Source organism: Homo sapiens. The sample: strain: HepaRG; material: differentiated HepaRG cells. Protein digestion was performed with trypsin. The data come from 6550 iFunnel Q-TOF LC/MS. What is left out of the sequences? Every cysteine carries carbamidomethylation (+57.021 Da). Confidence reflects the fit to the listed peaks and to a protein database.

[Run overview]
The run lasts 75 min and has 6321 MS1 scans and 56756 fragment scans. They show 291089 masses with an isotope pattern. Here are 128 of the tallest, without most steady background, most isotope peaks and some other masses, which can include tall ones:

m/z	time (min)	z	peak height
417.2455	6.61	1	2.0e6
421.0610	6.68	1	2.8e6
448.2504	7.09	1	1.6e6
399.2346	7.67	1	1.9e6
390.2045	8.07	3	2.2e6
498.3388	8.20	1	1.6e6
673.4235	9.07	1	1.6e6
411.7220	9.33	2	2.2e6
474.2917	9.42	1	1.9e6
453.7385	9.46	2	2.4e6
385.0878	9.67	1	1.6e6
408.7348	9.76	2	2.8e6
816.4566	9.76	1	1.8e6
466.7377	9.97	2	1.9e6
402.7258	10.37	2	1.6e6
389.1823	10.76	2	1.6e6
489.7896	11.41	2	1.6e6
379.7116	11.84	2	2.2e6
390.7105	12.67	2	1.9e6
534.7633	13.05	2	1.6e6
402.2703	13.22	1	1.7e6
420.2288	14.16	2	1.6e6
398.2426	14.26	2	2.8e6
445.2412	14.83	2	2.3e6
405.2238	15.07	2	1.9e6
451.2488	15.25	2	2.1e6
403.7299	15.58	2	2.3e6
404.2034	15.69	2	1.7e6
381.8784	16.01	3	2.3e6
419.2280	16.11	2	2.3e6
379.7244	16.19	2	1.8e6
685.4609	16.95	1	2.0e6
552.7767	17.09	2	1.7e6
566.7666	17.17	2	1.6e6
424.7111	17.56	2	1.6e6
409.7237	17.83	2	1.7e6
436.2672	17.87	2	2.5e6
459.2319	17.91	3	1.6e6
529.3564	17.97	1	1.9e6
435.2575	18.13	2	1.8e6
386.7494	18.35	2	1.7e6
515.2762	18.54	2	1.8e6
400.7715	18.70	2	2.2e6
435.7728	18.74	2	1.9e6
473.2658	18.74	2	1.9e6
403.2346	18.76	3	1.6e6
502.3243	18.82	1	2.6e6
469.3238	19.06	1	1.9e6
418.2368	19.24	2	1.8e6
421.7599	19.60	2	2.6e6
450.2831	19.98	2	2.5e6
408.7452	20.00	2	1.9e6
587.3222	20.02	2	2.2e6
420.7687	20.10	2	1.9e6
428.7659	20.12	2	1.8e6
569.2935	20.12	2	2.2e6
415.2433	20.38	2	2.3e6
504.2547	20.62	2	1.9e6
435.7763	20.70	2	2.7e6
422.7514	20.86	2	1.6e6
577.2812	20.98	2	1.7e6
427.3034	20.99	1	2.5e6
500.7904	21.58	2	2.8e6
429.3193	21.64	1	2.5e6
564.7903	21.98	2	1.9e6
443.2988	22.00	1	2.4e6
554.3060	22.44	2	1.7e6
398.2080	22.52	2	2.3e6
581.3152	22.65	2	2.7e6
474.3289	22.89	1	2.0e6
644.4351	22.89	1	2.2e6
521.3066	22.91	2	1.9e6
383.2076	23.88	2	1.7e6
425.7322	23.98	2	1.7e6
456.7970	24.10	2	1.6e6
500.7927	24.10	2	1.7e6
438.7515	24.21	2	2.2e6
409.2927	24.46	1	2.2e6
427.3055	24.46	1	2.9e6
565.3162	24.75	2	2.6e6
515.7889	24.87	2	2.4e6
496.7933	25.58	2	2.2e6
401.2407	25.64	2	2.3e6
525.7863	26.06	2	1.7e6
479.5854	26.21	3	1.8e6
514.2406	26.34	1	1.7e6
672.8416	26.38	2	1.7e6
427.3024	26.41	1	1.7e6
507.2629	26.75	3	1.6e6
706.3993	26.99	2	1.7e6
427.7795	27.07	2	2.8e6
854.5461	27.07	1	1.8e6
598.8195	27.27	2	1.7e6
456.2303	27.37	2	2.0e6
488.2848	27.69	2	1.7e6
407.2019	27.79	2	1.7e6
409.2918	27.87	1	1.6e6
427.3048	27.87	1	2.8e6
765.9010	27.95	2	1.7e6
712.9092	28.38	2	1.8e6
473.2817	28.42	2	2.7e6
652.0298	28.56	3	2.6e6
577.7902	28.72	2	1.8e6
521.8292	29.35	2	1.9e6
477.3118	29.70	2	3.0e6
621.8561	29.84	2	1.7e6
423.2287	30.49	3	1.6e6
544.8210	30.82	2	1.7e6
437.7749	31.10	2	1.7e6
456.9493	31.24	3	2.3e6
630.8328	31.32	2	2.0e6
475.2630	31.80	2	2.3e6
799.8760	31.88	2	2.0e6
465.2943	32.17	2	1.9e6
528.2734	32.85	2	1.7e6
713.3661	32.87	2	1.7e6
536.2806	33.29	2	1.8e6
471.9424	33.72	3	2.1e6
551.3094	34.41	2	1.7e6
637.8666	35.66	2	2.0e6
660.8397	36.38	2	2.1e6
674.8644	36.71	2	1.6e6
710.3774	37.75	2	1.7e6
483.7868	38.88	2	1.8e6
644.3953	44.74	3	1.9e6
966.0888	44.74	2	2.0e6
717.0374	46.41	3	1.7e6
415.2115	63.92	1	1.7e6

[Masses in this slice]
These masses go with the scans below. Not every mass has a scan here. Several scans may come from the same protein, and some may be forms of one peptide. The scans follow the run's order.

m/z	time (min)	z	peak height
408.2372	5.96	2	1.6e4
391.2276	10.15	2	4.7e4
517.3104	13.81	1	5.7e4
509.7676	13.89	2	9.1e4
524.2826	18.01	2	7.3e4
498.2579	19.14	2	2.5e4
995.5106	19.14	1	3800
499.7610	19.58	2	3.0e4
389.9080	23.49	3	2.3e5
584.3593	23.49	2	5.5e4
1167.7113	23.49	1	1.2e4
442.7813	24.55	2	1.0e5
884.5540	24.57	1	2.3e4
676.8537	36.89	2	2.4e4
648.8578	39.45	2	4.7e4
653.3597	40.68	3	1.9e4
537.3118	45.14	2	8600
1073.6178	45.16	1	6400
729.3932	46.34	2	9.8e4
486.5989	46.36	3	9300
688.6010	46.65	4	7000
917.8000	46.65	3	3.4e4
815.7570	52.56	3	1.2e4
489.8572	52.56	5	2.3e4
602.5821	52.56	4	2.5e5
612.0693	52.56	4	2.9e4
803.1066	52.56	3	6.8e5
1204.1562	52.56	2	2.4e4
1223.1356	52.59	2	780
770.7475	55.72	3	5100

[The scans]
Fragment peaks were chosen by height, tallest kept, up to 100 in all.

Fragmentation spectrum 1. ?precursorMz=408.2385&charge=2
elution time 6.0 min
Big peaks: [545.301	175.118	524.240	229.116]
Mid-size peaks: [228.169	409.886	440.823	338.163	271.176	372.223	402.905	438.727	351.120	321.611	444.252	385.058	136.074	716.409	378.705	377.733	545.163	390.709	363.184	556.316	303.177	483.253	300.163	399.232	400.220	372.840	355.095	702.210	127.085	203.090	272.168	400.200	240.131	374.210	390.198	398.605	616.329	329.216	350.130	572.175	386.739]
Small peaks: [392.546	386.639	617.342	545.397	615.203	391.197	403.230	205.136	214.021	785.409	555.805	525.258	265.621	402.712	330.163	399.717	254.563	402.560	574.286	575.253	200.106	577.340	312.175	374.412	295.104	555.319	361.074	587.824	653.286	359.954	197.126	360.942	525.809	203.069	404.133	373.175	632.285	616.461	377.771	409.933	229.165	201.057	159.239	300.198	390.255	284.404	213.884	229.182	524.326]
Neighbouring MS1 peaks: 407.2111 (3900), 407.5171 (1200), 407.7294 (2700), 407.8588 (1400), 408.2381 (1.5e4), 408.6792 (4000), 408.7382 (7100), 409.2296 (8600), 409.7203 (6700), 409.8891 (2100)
Peptide candidates:
#1 VK[+43.0058]TTAPR, 85%
Protein: Vesicle-associated membrane protein-associated protein B/C (VAPB, O95292) (or a close relative)
Identified fragments: 175.118: y1, 271.176: b2, 272.168: y2, 312.175: b6-H2O 2+, 372.223: b3, 399.232: parent-H2O 2+, 444.252: y4, 545.301: y5, 716.409: y6

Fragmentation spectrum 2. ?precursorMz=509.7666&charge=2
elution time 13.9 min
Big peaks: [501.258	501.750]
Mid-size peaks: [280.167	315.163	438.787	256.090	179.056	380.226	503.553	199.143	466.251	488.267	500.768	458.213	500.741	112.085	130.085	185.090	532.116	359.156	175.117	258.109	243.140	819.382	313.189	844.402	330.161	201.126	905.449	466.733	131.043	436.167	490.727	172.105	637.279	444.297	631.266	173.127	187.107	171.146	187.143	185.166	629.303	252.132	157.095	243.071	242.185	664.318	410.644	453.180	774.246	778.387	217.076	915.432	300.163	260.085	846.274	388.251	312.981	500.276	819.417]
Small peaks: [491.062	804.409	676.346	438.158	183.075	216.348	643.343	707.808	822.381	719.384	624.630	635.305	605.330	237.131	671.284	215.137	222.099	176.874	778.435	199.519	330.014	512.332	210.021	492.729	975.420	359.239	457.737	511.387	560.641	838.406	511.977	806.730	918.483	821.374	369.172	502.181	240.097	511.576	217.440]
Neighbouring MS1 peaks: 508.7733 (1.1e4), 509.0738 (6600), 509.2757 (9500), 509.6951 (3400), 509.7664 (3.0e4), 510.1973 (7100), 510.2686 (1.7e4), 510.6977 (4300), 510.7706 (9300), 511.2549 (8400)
Peptide candidates:
#1 [+43.0058]-SEVTDLRR, 65%
Protein: Keratin, type I cytoskeletal 19 (KRT19, P08727) (or a close relative), if the peptide is right
Identified fragments: 112.085: imm. R-NH3, 131.043: b1, 175.117: y1, 260.085: b2, 280.167: y4 2+, 330.161: int(EVT), 359.156: b3, 380.226: y6 2+, 444.297: y3, 500.768: parent-H2O 2+, 501.258: parent-NH3 2+, 643.343: y5-NH3, 844.402: b7

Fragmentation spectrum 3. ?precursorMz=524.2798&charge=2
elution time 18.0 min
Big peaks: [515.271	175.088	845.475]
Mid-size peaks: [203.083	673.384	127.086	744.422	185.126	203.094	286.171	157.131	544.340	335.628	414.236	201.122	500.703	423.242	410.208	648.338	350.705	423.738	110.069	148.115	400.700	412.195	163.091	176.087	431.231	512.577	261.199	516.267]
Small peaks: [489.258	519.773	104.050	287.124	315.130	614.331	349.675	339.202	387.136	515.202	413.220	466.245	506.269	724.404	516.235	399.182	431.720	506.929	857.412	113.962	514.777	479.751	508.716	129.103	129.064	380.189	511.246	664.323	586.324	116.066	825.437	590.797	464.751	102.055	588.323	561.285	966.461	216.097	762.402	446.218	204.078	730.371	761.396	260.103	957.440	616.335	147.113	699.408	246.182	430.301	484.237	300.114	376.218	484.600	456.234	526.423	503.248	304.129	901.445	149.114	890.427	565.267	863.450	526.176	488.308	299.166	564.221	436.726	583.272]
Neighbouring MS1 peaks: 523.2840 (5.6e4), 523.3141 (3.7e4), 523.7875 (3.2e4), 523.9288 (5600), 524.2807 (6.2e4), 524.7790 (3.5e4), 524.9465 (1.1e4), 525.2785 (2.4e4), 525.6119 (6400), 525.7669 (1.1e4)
Peptide candidates:
#1 AMTAENLAVK, 99%
Protein: 3-ketoacyl-CoA thiolase, mitochondrial (ACAA2, P42765)
Identified fragments: 102.055: imm. E, 104.050: imm. M, 129.103: y1-H2O, 147.113: y1, 175.088: a2, 203.083: b2, 246.182: y2, 304.129: b3, 315.130: int(AEN), 414.236: y8-H2O 2+, 423.242: y8 2+, 430.301: y4, 479.751: y9-H2O 2+, 515.271: parent-H2O 2+, 544.340: y5, 673.384: y6, 744.422: y7, 845.475: y8, 901.445: b9

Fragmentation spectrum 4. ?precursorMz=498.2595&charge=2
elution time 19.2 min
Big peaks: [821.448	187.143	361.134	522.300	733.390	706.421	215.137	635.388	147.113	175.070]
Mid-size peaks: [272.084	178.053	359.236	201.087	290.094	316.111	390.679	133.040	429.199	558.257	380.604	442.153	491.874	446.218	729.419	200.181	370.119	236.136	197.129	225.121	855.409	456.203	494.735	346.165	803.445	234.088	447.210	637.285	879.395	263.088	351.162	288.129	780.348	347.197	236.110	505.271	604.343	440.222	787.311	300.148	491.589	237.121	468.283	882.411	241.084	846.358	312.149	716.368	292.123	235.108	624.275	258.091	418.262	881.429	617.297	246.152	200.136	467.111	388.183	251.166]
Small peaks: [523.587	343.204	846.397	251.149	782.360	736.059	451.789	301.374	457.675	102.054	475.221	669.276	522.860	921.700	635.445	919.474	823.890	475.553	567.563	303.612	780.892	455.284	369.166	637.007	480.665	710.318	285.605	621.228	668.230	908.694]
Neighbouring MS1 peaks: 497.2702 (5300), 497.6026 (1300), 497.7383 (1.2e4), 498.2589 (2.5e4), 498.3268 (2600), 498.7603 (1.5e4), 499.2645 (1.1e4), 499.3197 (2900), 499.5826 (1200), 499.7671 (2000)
Peptide candidates:
#1 SSDAIYLAR, 99%
Protein: 3-ketoacyl-CoA thiolase, mitochondrial (ACAA2, P42765)
Identified fragments: 175.070: b2, 246.152: y2, 272.084: b3-H2O, 290.094: b3, 359.236: y3, 361.134: b4, 456.203: b5-H2O, 505.271: y4-NH3, 522.300: y4, 635.388: y5, 637.285: b6, 706.421: y6, 803.445: y7-H2O, 821.448: y7

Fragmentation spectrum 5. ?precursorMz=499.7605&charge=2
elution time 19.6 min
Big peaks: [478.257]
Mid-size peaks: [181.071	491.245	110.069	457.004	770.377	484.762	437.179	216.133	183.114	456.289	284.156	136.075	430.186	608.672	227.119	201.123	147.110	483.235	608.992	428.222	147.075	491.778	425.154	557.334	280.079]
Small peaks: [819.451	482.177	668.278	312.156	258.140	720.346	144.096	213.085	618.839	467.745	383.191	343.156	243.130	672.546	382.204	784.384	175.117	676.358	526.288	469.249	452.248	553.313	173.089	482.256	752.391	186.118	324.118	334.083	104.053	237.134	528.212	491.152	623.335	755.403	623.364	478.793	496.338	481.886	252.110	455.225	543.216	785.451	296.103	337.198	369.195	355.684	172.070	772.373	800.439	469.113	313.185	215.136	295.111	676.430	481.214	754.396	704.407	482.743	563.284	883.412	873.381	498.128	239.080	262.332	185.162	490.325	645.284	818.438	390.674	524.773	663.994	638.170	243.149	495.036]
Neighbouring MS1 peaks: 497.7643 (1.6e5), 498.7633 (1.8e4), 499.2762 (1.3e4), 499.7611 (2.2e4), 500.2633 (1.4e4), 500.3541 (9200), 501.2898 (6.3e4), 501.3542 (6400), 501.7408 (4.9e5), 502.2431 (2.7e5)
Peptide candidates:
#1 [+43.0058]-HNFTPLAR, 60%
Protein: 3-ketoacyl-CoA thiolase, mitochondrial (ACAA2, P42765), if the peptide is right
Identified fragments: 110.069: imm. H, 175.117: y1, 181.071: b1, 295.111: b2, 425.154: b3-NH3, 456.289: y4, 491.245: parent-NH3 2+, 543.216: b4, 557.334: y5, 704.407: y6, 800.439: y7-H2O, 818.438: y7

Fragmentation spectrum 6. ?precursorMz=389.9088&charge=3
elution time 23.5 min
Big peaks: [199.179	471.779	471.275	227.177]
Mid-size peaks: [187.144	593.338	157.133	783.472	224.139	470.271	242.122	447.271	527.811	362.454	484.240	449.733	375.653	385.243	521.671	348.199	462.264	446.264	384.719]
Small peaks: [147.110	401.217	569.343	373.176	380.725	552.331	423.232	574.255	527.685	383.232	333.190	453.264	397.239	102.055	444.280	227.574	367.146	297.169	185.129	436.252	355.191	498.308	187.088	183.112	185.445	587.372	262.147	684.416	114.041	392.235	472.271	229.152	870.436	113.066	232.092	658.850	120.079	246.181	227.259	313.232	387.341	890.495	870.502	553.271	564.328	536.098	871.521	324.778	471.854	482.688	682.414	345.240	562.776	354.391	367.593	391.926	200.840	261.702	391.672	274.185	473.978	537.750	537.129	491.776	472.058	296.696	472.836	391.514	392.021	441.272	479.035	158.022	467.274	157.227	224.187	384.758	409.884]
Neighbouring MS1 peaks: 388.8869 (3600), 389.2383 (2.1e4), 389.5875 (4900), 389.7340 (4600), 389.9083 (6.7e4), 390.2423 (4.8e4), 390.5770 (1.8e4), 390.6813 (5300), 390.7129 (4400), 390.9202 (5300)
Peptide candidates:
#1 LLASTLVHSVK, 99%
Protein: Bcl-2-associated transcription factor 1 (BCLAF1, Q9NYF8)
Identified fragments: 199.179: a2, 227.177: b2, 229.152: y2-NH3, 246.181: y2, 383.232: y7-H2O 2+, 385.243: b4, 392.235: y7 2+, 423.232: int(VHSV), 462.264: y9-H2O 2+, 470.271: y4, 471.275: y9 2+, 471.779: y9 2+ isotope, 527.811: y10 2+, 569.343: y5, 682.414: y6, 783.472: y7, 870.502: y8

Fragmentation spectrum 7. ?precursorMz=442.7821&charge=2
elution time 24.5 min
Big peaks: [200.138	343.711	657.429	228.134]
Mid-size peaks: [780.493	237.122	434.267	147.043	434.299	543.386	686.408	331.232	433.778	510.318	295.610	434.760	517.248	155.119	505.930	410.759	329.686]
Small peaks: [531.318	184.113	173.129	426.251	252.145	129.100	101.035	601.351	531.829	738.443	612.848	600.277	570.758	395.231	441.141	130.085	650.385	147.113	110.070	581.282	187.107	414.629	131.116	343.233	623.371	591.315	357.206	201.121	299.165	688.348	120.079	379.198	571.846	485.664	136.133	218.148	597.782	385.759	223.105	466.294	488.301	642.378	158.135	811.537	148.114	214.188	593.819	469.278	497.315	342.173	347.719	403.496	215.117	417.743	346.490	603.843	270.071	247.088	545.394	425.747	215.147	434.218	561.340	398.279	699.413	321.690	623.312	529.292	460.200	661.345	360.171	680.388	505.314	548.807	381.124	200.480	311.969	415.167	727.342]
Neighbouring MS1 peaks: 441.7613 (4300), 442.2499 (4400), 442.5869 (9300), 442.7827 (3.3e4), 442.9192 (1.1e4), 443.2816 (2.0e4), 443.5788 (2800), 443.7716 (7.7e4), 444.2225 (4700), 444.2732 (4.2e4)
Peptide candidates:
#1 NLNVILAK, 98%
Protein: Alpha-2-macroglobulin receptor-associated protein (LRPAP1, P30533)
Identified fragments: 129.100: y1-H2O, 130.085: y1-NH3, 147.113: y1, 200.138: a2, 201.121: y2-NH3, 218.148: y2, 228.134: b2, 331.232: y3, 342.173: b3, 385.759: y7 2+, 433.778: parent-H2O 2+, 434.267: parent-NH3 2+, 543.386: y5, 650.385: b6-NH3, 657.429: y6, 738.443: b7

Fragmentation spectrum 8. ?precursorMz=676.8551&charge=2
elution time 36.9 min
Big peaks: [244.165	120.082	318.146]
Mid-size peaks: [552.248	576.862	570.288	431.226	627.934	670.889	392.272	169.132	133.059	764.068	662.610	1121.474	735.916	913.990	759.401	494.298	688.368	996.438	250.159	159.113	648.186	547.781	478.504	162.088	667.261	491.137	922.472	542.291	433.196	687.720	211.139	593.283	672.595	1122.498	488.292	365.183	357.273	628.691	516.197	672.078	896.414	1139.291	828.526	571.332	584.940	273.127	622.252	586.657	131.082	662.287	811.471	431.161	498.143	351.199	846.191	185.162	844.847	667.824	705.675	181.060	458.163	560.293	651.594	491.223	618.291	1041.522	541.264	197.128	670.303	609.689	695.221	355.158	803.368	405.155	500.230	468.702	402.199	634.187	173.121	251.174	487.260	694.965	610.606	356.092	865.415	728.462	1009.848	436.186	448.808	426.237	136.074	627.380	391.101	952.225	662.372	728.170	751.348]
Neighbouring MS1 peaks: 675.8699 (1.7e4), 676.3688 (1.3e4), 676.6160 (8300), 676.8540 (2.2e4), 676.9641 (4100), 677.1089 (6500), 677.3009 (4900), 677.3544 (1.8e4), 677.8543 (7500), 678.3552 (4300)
Peptide candidates:
#1 SVMLYAAEMIPK, 90%
Protein: Signal recognition particle 19 kDa protein (SRP19, P09132)
Identified fragments: 136.074: imm. Y, 159.113: a2, 244.165: y2, 318.146: b3, 431.226: b4, 488.292: y4, 688.368: y6, 759.401: y7, 865.415: b8, 922.472: y8, 996.438: b9

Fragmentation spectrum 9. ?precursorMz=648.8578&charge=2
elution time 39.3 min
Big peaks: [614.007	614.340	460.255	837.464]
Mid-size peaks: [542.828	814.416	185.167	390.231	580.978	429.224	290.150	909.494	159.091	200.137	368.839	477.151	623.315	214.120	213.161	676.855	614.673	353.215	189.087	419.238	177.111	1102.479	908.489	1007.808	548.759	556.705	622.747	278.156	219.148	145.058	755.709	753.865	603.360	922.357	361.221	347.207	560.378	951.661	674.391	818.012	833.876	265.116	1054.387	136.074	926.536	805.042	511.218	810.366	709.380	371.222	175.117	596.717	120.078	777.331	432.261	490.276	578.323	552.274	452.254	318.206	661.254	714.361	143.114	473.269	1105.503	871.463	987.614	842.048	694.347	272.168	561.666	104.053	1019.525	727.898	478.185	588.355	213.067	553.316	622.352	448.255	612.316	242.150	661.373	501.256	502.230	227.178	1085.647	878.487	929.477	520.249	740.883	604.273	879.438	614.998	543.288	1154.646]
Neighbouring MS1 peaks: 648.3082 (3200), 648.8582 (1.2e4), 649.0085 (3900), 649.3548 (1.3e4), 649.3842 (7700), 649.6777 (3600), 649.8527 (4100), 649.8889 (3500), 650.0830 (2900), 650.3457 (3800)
Peptide candidates:
#1 AAFVAYALAFPR, 99%
Protein: Nicotinate phosphoribosyltransferase (NAPRT, Q6XQN6)
Identified fragments: 120.078: imm. F, 136.074: imm. Y, 175.117: y1, 272.168: y2, 290.150: b3, 419.238: y3, 432.261: a5, 460.255: b5, 490.276: y4, 603.360: y5, 623.315: b6, 674.391: y6, 694.347: b7, 837.464: y7, 878.487: b9, 908.489: y8, 1154.646: y10

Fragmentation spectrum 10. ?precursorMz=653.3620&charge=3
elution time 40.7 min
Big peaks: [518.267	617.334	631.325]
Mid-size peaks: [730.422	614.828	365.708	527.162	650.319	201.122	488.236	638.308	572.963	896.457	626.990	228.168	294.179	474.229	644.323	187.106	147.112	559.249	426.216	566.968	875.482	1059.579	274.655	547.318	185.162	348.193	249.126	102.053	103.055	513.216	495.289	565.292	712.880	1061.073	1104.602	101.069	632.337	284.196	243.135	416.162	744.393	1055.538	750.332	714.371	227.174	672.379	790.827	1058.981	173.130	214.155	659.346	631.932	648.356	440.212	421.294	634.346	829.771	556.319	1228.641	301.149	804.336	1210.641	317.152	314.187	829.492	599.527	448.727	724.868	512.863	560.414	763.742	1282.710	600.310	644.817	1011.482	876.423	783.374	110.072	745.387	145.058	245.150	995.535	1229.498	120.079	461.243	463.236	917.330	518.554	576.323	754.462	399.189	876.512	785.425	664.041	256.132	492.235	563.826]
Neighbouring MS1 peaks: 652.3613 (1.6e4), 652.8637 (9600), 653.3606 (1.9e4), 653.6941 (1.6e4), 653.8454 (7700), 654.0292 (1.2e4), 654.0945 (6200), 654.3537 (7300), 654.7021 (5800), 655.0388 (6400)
Peptide candidates:
#1 TFVNITPAEVGVLVGK[+43.0058]DR, 40%
Protein: Profilin-1 (PFN1, P07737), if the peptide is right
Identified fragments: 102.053: imm. E, 120.079: imm. F, 249.126: b2, 348.193: b3, 365.708: y6 2+, 399.189: int(TPAE), 461.243: y3, 518.267: y4, 600.310: y5-NH3, 617.334: y5, 659.346: b6-NH3, 730.422: y6, 829.492: y7, 1055.538: b10-NH3, 1210.641: b12-H2O, 1228.641: b12, 1282.710: y12

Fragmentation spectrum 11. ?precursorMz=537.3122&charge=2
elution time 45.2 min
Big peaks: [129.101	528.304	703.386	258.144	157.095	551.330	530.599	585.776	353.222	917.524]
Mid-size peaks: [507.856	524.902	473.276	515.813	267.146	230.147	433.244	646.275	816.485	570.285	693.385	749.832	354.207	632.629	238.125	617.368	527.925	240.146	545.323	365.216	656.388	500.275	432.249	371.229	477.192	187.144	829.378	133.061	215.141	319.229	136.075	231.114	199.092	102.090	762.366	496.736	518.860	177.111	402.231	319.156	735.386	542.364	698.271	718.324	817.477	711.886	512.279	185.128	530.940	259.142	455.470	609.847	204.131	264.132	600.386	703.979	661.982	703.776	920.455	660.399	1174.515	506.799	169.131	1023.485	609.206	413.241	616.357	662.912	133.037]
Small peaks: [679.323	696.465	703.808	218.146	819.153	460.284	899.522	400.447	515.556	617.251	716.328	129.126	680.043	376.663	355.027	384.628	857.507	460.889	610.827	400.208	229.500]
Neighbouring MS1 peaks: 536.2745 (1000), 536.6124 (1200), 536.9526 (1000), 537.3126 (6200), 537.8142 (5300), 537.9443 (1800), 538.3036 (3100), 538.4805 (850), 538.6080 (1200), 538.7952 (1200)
Peptide candidates:
#1 [+43.0058]-LTLSALLDGK, 85%
Protein: Non-selective voltage-gated ion channel VDAC1 (VDAC1, P21796) (or a close relative)
Identified fragments: 129.101: a1, 157.095: b1, 204.131: y2, 230.147: a2, 258.144: b2, 319.156: y3, 353.222: b3-H2O, 371.229: b3, 432.249: y4, 528.304: parent-H2O 2+, 545.323: y5, 616.357: y6, 703.386: y7, 816.485: y8, 899.522: y9-H2O, 917.524: y9

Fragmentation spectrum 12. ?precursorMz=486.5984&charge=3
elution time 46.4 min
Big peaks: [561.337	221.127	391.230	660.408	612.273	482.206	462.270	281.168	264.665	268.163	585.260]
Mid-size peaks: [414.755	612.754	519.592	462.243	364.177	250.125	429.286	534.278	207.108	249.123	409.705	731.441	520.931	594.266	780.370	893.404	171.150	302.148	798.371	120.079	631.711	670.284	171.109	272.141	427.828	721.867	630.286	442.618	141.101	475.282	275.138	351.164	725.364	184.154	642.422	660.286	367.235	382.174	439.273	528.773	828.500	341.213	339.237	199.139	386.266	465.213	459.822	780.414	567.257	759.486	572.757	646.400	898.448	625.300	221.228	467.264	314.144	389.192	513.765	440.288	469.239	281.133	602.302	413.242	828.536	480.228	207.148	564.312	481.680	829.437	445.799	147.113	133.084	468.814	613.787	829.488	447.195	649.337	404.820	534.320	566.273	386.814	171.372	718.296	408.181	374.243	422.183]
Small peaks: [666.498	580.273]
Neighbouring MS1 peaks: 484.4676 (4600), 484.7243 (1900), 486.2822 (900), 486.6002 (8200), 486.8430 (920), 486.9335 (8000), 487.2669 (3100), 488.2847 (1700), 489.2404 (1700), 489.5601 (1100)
Peptide candidates:
#1 TFFSFPAVVAPFK, 99%
Protein: Glycine--tRNA ligase (GARS1, P41250)
Identified fragments: 120.079: imm. F, 147.113: y1, 221.127: a2, 249.123: b2, 268.163: int(PAV), 281.168: y5 2+, 367.235: int(PAVV), 382.174: int(FFS), 391.230: y3, 414.755: y8 2+, 462.270: y4, 465.213: b4-H2O, 561.337: y5, 612.273: b5-H2O, 630.286: b5, 660.408: y6, 731.441: y7, 780.370: b7-H2O, 798.371: b7, 828.500: y8

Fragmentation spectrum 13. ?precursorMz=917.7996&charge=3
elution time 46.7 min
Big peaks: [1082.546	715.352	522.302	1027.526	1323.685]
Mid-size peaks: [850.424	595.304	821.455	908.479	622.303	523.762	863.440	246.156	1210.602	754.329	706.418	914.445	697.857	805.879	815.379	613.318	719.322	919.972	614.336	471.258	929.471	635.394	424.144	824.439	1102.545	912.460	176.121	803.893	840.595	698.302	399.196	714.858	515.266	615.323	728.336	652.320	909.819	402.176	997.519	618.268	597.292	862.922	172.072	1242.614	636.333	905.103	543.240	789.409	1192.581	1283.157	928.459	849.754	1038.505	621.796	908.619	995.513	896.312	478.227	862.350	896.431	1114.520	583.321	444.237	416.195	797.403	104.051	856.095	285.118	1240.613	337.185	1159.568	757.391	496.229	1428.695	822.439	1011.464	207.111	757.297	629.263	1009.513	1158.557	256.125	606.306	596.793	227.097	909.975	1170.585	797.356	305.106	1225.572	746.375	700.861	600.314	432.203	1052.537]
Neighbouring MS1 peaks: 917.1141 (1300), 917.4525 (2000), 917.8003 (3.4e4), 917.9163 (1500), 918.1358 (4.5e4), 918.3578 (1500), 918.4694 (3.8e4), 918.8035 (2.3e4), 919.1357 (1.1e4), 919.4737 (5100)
Compared with scan 4, this peptide measures about 1755.87 Da heavier. The peaks in common include that scan's y2, y4, y5, y6 and y7.
Peptide candidates:
#1 VSPETVDSVIMGNVLQSSSDAIYLAR, 99%
Protein: 3-ketoacyl-CoA thiolase, mitochondrial (ACAA2, P42765)
Identified fragments: 104.051: imm. M, 246.156: y2, 402.176: int(MGNV), 416.195: int(IMGN), 522.302: y4, 595.304: b6-H2O, 596.793: y11-H2O 2+, 597.292: y11-NH3 2+, 613.318: b6, 635.394: y5, 706.418: y6, 728.336: b7, 797.356: b8-H2O, 797.403: y15 2+, 815.379: b8, 821.455: y7, 862.922: y16 2+, 896.431: b9-H2O, 908.479: y8, 914.445: b9, 995.513: y9, 1009.513: b10-H2O, 1027.526: b10, 1082.546: y10, 1158.557: b11, 1159.568: b11 isotope, 1192.581: y11-H2O, 1210.602: y11, 1283.157: y24 2+, 1323.685: y12, 1428.695: b14

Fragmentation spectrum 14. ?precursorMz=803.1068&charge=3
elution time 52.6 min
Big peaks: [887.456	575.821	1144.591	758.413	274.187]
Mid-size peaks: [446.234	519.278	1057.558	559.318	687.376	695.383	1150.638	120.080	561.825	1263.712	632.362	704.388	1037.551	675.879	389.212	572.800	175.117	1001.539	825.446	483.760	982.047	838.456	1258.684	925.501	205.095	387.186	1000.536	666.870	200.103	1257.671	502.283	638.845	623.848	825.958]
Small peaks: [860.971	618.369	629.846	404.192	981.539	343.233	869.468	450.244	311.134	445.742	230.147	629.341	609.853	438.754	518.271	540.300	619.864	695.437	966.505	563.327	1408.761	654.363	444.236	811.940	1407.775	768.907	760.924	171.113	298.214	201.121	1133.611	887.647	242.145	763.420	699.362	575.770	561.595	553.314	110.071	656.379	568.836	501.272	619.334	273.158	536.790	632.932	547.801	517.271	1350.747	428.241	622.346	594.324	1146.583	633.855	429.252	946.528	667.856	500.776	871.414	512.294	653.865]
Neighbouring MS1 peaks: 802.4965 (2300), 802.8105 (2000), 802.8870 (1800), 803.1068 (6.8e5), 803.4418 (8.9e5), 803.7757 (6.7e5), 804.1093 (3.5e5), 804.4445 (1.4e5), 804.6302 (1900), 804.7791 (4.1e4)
Peptide candidates:
#1 FGAQLAHIQALISGIEAQLGDVR, 99%
Protein: Keratin, type I cytoskeletal 19 (KRT19, P08727) (or a close relative)
Identified fragments: 110.071: imm. H, 120.080: imm. F, 171.113: int(GI), 175.117: y1, 200.103: int(AQ), 201.121: int(IS), 205.095: b2, 274.187: y2, 298.214: int(ALI), 387.186: int(SGIE), 389.212: y3, 404.192: b4, 444.236: y8 2+, 446.234: y4, 450.244: int(QLAH), 483.760: b9 2+, 500.776: y9 2+, 501.272: y9 2+ isotope, 517.271: b5, 519.278: b10 2+, 559.318: y5, 572.800: y11 2+, 575.821: b11 2+, 623.848: b12-NH3 2+, 629.341: y12 2+, 629.846: y12 2+ isotope, 632.362: b12 2+, 666.870: b13-H2O 2+, 675.879: b13 2+, 687.376: y6, 695.383: b14-H2O 2+, 704.388: b14 2+, 758.413: y7, 760.924: b15 2+, 825.446: b16 2+, 838.456: b8, 860.971: b17 2+, 887.456: y8, 966.505: b9, 981.539: b19 2+, 982.047: b19 2+ isotope, 1000.536: y9, 1001.539: b20-NH3 2+, 1037.551: b10, 1057.558: y10, 1133.611: b11-NH3, 1144.591: y11, 1150.638: b11, 1257.671: y12, 1258.684: y12 isotope, 1263.712: b12, 1350.747: b13, 1407.775: b14

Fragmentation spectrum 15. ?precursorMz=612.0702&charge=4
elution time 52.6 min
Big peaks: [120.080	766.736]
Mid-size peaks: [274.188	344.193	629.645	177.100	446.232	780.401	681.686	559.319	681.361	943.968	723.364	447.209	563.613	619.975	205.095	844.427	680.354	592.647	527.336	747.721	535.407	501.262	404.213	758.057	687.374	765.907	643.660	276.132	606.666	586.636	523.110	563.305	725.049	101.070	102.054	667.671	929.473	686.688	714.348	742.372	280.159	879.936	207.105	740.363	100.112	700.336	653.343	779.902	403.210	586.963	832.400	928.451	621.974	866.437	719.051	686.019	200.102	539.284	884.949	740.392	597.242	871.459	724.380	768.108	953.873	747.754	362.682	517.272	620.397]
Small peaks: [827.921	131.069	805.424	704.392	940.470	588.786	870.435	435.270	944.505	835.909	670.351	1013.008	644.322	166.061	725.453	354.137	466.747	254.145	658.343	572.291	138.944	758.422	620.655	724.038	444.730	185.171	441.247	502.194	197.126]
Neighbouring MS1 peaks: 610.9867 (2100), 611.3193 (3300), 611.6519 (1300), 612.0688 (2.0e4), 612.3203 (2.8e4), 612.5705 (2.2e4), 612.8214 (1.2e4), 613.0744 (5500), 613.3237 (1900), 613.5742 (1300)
Against scan 14, the neutral mass is about 37.95 Da heavier. The peaks in common include scan 14's b2, b5, b14 2+, y2, y4, y5, y6 and y7. Shifted by that mass, divided by the ion's charge: that scan's b16 2+ to 844.427, b17 2+ to 879.936.
Peptide candidates:
#1 FGAQLAHIQALISGIEAQLGDVR and a potassium ion in place of a proton (+37.956 Da), position not fixed by the fragments, 90%
Protein: Keratin, type I cytoskeletal 19 (KRT19, P08727) (or a close relative)
Identified fragments: 101.070: imm. Q, 120.080: imm. F, 177.100: a2, 205.095: b2, 274.188: y2, 276.132: b3, 280.159: y5 2+, 344.193: y6 2+, 435.270: int(LAHI), 446.232: y4, 517.272: b5, 559.319: y5, 619.975: y17 3+, 643.660: y18 3+, 670.351: y6-NH3, 681.361: y19 3+, 687.374: y6, 704.392: b14 2+, 724.038: y20 3+, 740.392: y14 2+, 747.721: y21 3+, 758.422: y7, 766.736: y22 3+, 835.909: b16-NH3 2+, 844.427: b16 2+, 879.936: b17 2+, 929.473: y17 2+, 943.968: b18 2+, 1013.008: y19-NH3 2+

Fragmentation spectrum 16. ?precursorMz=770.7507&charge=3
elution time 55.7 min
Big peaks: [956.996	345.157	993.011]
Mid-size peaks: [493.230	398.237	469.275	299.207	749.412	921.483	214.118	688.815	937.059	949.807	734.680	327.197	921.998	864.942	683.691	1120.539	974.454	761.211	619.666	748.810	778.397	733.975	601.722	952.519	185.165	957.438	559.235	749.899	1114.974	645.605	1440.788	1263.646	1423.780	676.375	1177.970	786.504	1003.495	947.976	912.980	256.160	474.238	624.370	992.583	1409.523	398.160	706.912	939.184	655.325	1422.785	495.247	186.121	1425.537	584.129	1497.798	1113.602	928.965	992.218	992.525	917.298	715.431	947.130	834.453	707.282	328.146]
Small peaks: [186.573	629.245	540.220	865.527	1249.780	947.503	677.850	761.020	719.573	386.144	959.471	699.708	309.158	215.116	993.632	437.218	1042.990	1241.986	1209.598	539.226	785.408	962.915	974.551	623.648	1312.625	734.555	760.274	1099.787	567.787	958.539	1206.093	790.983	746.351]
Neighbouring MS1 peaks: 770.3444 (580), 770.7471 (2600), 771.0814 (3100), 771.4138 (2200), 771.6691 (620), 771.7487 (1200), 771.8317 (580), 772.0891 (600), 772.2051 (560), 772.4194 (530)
Peptide candidates:
#1 [+43.0058]-GLIAAICAGPTALLAHEIGFGSK, 40%
Protein: Parkinson disease protein 7 (PARK7, Q99497), if the peptide is right
Identified fragments: 186.121: a2, 214.118: b2, 299.207: a3, 327.197: b3, 345.157: int(AIC), 398.237: b4, 469.275: b5, 495.247: y5, 699.708: y21 3+, 749.412: y15 2+, 864.942: y17 2+, 912.980: y18-NH3 2+, 921.483: y18 2+, 956.996: y19 2+, 992.525: y20 2+, 1422.785: y14-H2O, 1423.780: y14-NH3, 1440.788: y14, 1497.798: y15

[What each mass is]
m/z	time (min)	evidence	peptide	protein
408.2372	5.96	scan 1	VK[+43.0058]TTAPR	VAPB (or a close relative)
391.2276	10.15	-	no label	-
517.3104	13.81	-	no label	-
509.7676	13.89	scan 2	[+43.0058]-SEVTDLRR (uncertain)	KRT19 (or a close relative), if the peptide is right
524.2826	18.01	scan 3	AMTAENLAVK	ACAA2
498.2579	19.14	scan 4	SSDAIYLAR	ACAA2
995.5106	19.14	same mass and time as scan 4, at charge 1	SSDAIYLAR	ACAA2
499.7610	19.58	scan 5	[+43.0058]-HNFTPLAR (uncertain)	ACAA2, if the peptide is right
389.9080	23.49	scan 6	LLASTLVHSVK	BCLAF1
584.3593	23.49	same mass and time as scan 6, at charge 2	LLASTLVHSVK	BCLAF1
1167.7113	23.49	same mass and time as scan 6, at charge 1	LLASTLVHSVK	BCLAF1
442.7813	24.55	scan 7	NLNVILAK	LRPAP1
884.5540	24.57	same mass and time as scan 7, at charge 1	NLNVILAK	LRPAP1
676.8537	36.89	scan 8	SVMLYAAEMIPK	SRP19
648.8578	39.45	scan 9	AAFVAYALAFPR	NAPRT
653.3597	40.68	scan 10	TFVNITPAEVGVLVGK[+43.0058]DR (only a guess)	PFN1, if the peptide is right
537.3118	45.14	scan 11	[+43.0058]-LTLSALLDGK	VDAC1 (or a close relative)
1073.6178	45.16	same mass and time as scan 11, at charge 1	[+43.0058]-LTLSALLDGK	VDAC1 (or a close relative)
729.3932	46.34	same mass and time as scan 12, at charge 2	TFFSFPAVVAPFK	GARS1
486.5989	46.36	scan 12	TFFSFPAVVAPFK	GARS1
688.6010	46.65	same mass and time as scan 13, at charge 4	VSPETVDSVIMGNVLQSSSDAIYLAR	ACAA2
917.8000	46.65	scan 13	VSPETVDSVIMGNVLQSSSDAIYLAR	ACAA2
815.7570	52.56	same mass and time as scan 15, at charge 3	FGAQLAHIQALISGIEAQLGDVR with a potassium ion in place of a proton (+37.956 Da) (unlocalised)	KRT19 (or a close relative)
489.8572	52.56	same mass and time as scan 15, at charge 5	FGAQLAHIQALISGIEAQLGDVR + a potassium ion in place of a proton (+37.956 Da) (site open)	KRT19 (or a close relative)
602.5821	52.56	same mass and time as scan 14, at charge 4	FGAQLAHIQALISGIEAQLGDVR	KRT19 (or a close relative)
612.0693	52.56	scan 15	FGAQLAHIQALISGIEAQLGDVR, carrying a potassium ion in place of a proton (+37.956 Da) at an undetermined site	KRT19 (or a close relative)
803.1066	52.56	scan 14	FGAQLAHIQALISGIEAQLGDVR	KRT19 (or a close relative)
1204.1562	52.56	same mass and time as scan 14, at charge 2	FGAQLAHIQALISGIEAQLGDVR	KRT19 (or a close relative)
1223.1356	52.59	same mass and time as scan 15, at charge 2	FGAQLAHIQALISGIEAQLGDVR with a potassium ion in place of a proton (+37.956 Da) (unlocalised)	KRT19 (or a close relative)
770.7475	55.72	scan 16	[+43.0058]-GLIAAICAGPTALLAHEIGFGSK (only a guess)	PARK7, if the peptide is right

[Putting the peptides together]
- Scans 3, 4 and 13: 3 peptides of 3-ketoacyl-CoA thiolase, mitochondrial (ACAA2, P42765). These scans cover residues 46-71 and 162-171 of its 397 residues. Scan 5 may belong here too.